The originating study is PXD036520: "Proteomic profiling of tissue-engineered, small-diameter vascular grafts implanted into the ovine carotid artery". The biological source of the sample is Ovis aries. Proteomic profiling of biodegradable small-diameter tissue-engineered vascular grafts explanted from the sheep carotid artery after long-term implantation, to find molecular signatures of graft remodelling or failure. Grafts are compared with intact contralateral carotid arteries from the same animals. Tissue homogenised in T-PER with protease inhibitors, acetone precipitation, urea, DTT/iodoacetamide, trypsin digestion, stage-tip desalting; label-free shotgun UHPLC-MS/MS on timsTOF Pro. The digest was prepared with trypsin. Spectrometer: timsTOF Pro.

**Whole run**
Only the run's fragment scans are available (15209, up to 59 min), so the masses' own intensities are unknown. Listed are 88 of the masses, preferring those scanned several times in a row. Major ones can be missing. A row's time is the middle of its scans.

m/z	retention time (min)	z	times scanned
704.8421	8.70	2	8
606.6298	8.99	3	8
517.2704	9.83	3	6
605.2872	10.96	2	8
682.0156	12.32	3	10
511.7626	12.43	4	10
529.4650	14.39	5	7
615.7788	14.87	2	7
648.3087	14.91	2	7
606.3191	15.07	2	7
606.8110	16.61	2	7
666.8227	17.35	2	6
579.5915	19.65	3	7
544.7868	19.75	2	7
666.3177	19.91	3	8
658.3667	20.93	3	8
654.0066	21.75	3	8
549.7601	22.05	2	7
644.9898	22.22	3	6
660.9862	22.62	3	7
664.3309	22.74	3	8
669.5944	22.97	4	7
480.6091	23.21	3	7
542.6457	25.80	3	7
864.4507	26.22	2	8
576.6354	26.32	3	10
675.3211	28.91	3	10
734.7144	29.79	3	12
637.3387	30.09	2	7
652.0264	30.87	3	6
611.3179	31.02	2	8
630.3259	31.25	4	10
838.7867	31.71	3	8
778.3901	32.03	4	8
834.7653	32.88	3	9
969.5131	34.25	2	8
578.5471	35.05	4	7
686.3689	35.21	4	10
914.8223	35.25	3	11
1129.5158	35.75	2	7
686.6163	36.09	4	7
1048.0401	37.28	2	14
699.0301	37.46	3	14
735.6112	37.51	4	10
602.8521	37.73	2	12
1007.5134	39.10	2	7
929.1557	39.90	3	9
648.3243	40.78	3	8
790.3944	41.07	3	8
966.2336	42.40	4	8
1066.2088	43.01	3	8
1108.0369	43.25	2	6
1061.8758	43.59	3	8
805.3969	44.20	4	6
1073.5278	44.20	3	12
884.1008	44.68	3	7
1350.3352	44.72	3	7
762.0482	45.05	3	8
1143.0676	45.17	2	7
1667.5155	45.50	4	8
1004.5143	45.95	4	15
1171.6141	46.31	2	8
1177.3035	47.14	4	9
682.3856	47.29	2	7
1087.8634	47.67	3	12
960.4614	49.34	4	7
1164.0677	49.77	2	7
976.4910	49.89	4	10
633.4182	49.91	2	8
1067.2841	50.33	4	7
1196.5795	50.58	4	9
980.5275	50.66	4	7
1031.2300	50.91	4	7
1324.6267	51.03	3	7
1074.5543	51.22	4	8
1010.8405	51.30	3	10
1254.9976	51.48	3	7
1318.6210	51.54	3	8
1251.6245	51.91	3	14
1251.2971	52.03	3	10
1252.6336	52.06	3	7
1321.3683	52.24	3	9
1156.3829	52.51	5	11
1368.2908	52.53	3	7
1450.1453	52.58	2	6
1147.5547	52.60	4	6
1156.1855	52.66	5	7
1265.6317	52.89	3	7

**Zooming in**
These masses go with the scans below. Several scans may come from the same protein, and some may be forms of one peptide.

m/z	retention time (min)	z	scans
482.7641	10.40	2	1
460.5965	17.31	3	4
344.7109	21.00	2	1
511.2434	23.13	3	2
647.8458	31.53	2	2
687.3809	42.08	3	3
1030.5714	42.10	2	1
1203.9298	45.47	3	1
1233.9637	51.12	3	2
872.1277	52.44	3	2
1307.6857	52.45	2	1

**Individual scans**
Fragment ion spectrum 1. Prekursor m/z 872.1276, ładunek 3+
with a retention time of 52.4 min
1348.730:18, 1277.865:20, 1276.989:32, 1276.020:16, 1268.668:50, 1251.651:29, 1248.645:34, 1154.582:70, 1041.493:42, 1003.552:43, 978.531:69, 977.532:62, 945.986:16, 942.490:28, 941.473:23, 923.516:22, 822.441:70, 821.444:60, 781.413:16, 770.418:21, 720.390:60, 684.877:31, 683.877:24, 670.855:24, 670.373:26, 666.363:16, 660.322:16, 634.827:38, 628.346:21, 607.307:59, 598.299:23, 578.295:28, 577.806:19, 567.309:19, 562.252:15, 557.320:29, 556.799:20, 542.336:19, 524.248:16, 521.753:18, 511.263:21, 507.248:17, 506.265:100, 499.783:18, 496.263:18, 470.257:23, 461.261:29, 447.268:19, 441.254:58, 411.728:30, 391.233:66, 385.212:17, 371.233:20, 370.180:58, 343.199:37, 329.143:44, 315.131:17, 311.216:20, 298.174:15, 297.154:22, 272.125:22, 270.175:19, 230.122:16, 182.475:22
Peak assignments: 391.233: y3 | 506.265: y4 | 607.307: y5 | 720.390: y6 | 821.444: y7 | 977.532: y9 | 1248.645: y12 | 370.180: b3 | 598.299: b5 | 1041.493: b9 | 1154.582: b10 | 683.877: b12++ | 1348.730: b12-H2O | 272.125: internal VGD | 329.143: internal GDVG | 978.531: y9 isotope
Candidates:
#1 C(pyrocam)IIVEEGKEILVGDVGVTITDPFK: 40%
#2 none of these: 60%

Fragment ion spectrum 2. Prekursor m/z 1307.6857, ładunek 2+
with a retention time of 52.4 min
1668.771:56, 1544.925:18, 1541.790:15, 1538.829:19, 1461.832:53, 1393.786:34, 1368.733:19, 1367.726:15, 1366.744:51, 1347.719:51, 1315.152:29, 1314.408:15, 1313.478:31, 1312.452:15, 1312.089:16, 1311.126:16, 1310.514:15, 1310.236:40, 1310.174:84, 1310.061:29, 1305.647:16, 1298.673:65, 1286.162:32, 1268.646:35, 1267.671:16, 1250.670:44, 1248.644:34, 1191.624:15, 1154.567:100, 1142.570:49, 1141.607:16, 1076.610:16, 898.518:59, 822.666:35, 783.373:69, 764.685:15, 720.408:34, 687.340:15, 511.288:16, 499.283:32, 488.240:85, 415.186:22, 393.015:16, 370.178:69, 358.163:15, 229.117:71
Peak assignments: 1076.610: y10 | 1191.624: y11 | 1248.644: y12 | 1347.719: y13 | 370.178: b3 | 1154.567: b10 | 1267.671: b11 | 1366.744: b12 | 1298.673: p-H2O++ | 358.163: internal VEE | 415.186: internal VEEG
Candidates:
#1 C(pyrocam)IIVEEGKEILVGDVGVTITDPFK: 40%
#2 none of these: 60%

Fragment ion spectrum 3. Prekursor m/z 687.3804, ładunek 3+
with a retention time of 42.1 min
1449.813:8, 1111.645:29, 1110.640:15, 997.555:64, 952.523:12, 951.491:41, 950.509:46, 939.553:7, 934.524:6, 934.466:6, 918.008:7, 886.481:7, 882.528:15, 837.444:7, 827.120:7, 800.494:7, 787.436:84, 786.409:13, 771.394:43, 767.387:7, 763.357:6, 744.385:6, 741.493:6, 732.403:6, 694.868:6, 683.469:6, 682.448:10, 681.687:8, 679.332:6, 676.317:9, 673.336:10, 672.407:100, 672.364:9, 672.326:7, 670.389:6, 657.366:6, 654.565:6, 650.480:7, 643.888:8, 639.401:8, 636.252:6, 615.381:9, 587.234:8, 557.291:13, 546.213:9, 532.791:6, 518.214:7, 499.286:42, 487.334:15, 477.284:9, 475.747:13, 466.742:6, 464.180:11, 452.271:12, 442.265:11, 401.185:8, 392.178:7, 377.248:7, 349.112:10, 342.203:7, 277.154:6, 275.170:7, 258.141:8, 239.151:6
Peak assignments: 275.170: y2 | 615.381: y5 | 672.407: y6 | 787.436: y7 | 950.509: y8 | 475.747: y8++ | 682.448: b6 | 377.248: b7++ | 882.528: b8 | 997.555: b9 | 499.286: b9++ | 1110.640: b10 | 694.868: b12++ | 258.141: y2-NH3 | 466.742: y8-H2O++ | 277.154: internal LY | 392.178: internal DLY | 464.180: internal YDGQ
Candidates:
#1 IIVKDLAEDLYDGQVLQK: 99%

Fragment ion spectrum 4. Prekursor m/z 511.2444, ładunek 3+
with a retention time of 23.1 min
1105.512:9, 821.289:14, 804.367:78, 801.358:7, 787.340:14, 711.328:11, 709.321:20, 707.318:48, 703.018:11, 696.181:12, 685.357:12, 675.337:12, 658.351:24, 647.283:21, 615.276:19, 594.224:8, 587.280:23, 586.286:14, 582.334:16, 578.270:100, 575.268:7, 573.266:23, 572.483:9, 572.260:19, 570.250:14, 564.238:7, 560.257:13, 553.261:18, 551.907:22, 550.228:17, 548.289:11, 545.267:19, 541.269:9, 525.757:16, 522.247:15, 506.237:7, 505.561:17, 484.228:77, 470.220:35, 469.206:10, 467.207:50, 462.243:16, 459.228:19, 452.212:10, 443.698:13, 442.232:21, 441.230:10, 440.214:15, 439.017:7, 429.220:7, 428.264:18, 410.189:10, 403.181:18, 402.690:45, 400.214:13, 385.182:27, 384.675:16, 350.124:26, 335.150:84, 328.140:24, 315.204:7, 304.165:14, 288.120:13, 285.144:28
Peak assignments: 335.150: y2 | 578.270: y4 | 707.318: y5 | 804.367: y6 | 402.690: y6++ | 459.228: y7++ | 1105.512: y9 | 553.261: y9++ | 328.140: b2 | 484.228: b4 | 615.276: b5 | 560.257: y4-H2O | 787.340: y6-NH3 | 587.280: a5 | 505.561: p-NH3+++ | 304.165: internal FVG
Candidates:
#1 (carb)-HFVGMLPEKDC(cam)R: 75%
#2 none of these: 25%

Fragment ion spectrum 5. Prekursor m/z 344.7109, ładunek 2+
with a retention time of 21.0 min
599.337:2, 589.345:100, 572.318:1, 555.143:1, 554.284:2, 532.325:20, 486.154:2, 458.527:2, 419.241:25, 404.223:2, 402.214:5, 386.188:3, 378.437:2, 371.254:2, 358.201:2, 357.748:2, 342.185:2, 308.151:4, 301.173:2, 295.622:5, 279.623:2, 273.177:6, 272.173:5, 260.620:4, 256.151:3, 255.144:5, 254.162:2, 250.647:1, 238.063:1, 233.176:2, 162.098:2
Peak assignments: 532.325: y5 | 589.345: y6 | 572.318: y6-NH3
Candidates:
#1 VGGTKAR: 55%
#2 none of these: 45%

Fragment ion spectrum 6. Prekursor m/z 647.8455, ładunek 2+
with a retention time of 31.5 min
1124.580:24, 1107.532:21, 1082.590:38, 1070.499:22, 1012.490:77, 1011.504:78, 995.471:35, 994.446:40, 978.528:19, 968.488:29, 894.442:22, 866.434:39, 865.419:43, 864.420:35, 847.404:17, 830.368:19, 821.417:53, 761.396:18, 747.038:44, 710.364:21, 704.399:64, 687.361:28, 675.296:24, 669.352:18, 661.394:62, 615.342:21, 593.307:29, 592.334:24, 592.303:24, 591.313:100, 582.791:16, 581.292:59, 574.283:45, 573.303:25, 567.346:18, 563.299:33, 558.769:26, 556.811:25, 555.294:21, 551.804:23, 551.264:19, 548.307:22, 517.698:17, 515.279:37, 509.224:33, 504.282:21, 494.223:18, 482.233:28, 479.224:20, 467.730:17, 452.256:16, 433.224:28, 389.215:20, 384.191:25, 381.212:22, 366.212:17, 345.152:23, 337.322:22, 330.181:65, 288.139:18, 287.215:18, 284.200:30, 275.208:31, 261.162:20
Peak assignments: 504.282: y4 | 591.313: y5 | 704.399: y6 | 1011.504: y8 | 1124.580: y9 | 284.200: b3 | 573.303: y5-H2O | 574.283: y5-NH3 | 847.404: y7-NH3
Candidates:
#1 AVIFC(cam)LSADK(carb)K: 80%
#2 AVIFC(cam)LSADKK(carb): 5%

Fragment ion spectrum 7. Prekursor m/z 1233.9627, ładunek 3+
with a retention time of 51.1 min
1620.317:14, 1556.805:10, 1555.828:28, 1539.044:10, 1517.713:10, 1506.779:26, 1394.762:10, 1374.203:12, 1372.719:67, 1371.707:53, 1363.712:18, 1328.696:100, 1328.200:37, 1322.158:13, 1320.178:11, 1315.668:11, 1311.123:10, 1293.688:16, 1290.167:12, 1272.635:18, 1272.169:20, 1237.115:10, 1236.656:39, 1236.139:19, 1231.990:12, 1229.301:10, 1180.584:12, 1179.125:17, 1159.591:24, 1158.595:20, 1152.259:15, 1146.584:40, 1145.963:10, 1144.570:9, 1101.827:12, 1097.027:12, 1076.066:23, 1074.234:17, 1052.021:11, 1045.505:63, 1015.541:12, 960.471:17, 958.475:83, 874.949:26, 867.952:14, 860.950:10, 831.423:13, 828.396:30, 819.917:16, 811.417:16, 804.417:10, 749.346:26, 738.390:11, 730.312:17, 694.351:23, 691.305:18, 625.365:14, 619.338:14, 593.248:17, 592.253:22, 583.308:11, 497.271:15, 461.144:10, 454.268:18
Peak assignments: none
Candidates: unidentified

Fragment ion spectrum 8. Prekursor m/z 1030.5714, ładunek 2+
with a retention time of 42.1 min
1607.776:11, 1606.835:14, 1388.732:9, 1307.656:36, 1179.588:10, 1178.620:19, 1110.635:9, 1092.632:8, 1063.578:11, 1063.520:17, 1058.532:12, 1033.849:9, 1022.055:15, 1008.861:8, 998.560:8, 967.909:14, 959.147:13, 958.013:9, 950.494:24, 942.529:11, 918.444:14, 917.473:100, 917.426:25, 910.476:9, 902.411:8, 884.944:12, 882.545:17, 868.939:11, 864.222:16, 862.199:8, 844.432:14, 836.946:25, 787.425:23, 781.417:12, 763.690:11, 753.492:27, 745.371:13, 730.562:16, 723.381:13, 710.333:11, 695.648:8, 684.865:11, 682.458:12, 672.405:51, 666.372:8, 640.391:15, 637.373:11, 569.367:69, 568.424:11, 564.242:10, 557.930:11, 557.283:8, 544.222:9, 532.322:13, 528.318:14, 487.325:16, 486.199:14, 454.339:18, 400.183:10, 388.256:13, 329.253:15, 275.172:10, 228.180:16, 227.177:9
Same neutral mass as scan 3, in a different charge state and at about the same time. Shared peaks include that scan's b6, b10, y2, y6, y7 and y8.
Peak assignments: 275.172: y2 | 388.256: y3 | 487.325: y4 | 672.405: y6 | 787.425: y7 | 950.494: y8 | 1063.578: y9 | 1178.620: y10 | 1307.656: y11 | 917.473: y16++ | 227.177: b2 | 454.339: b4 | 569.367: b5 | 682.458: b6 | 753.492: b7 | 1110.635: b10 | 1388.732: b12 | 723.381: b13++ | 836.946: b15++ | 1092.632: b10-H2O | 1022.055: p-NH3++ | 400.183: internal DGQV
Candidates:
#1 IIVKDLAEDLYDGQVLQK: 99%

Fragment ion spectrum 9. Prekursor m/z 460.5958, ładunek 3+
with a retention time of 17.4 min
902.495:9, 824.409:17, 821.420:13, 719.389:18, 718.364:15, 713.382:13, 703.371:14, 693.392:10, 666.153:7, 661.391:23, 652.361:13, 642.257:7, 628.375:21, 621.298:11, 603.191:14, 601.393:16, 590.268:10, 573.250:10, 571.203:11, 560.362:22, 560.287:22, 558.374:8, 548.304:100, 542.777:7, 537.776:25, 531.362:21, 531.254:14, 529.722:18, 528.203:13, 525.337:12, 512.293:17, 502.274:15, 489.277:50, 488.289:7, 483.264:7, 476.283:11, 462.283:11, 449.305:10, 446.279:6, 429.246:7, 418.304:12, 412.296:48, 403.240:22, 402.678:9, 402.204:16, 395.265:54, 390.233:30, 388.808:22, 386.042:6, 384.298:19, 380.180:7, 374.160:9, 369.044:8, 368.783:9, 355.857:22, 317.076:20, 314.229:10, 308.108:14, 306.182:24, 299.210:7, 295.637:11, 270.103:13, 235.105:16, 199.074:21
Peak assignments: 390.233: y3 | 548.304: y5 | 661.391: y6 | 821.420: y7 | 299.210: b3 | 412.296: b4 | 719.389: b6 | 402.204: y7-H2O++ | 395.265: b4-NH3 | 902.495: b8-NH3 | 384.298: a4
Candidates:
#1 KAVIFC(cam)LSADKK: 99%

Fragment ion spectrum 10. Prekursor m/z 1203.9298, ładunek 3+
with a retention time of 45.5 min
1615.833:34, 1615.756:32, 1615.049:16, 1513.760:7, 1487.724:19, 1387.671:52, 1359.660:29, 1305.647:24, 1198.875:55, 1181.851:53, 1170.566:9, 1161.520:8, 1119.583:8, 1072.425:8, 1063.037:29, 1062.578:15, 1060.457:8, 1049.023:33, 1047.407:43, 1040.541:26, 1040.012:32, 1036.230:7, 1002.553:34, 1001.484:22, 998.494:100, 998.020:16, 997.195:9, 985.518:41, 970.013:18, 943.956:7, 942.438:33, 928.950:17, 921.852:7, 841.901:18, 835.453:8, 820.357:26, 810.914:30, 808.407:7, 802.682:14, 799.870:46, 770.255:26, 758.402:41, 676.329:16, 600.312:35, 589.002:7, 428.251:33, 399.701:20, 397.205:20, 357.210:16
Peak assignments: 397.205: y3 | 1001.484: y9 | 1359.660: y13 | 1513.760: y15 | 998.020: y20++ | 357.210: b3 | 1060.457: b9 | 1615.756: b14 | 998.494: b18++ | 1049.023: b19++ | 799.870: b14-NH3++ | 1040.012: b19-H2O++
Candidates:
#1 KLDDQSEDEALELEGPLITPGSGTIYSSPGLYSK: 60%
#2 none of these: 40%

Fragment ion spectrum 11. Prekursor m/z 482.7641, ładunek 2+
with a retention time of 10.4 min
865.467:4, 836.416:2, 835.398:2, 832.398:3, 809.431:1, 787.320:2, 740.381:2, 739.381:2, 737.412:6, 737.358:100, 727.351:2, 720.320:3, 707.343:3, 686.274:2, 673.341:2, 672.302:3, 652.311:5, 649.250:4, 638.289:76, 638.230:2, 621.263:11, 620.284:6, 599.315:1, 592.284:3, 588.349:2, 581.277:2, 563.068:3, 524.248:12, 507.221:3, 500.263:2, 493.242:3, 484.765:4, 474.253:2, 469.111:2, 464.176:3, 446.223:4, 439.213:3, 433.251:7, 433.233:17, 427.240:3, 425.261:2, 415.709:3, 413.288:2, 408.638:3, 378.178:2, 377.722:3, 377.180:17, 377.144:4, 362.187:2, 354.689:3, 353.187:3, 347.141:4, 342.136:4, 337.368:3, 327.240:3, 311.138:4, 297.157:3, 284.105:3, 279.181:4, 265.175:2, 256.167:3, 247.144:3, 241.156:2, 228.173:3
Peak assignments: 377.180: y3 | 524.248: y4 | 638.289: y5 | 737.358: y6 | 865.467: y7 | 433.233: y7++ | 228.173: b2 | 327.240: b3 | 588.349: b5 | 507.221: y4-NH3 | 620.284: y5-H2O | 621.263: y5-NH3 | 311.138: y5-NH3++ | 474.253: p-NH3++ | 464.176: internal NFSD
Candidates:
#1 VKVNFSDR: 99%

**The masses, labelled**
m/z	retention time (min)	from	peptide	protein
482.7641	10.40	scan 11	VKVNFSDR	FERMT2
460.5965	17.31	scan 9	KAVIFC(cam)LSADKK	DSTN
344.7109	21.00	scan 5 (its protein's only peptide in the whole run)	VGGTKAR (uncertain)	DIS3L2, if the peptide is right (rests on one peptide)
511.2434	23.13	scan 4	(carb)-HFVGMLPEKDC(cam)R (uncertain)	DSTN, if the peptide is right
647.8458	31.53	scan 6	AVIFC(cam)LSADK(carb)K (site uncertain)	DSTN
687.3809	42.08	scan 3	IIVKDLAEDLYDGQVLQK	Calponin-homology (CH) domain-containing protein (A0A835ZRA3)
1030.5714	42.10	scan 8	IIVKDLAEDLYDGQVLQK	Calponin-homology (CH) domain-containing protein (A0A835ZRA3)
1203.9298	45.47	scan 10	KLDDQSEDEALELEGPLITPGSGTIYSSPGLYSK (uncertain)	FERMT2, if the peptide is right
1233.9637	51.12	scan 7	unassigned	-
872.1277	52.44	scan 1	C(pyrocam)IIVEEGKEILVGDVGVTITDPFK (only a guess)	DSTN, if the peptide is right
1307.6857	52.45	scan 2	C(pyrocam)IIVEEGKEILVGDVGVTITDPFK (only a guess)	DSTN, if the peptide is right

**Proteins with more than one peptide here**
- Scans 6 and 9: 2 peptides of Destrin, actin depolymerizing factor (DSTN, A0AC11CBU3). These scans cover residues 49-60 of its 180 residues. Scans 1, 2 and 4 may belong here too.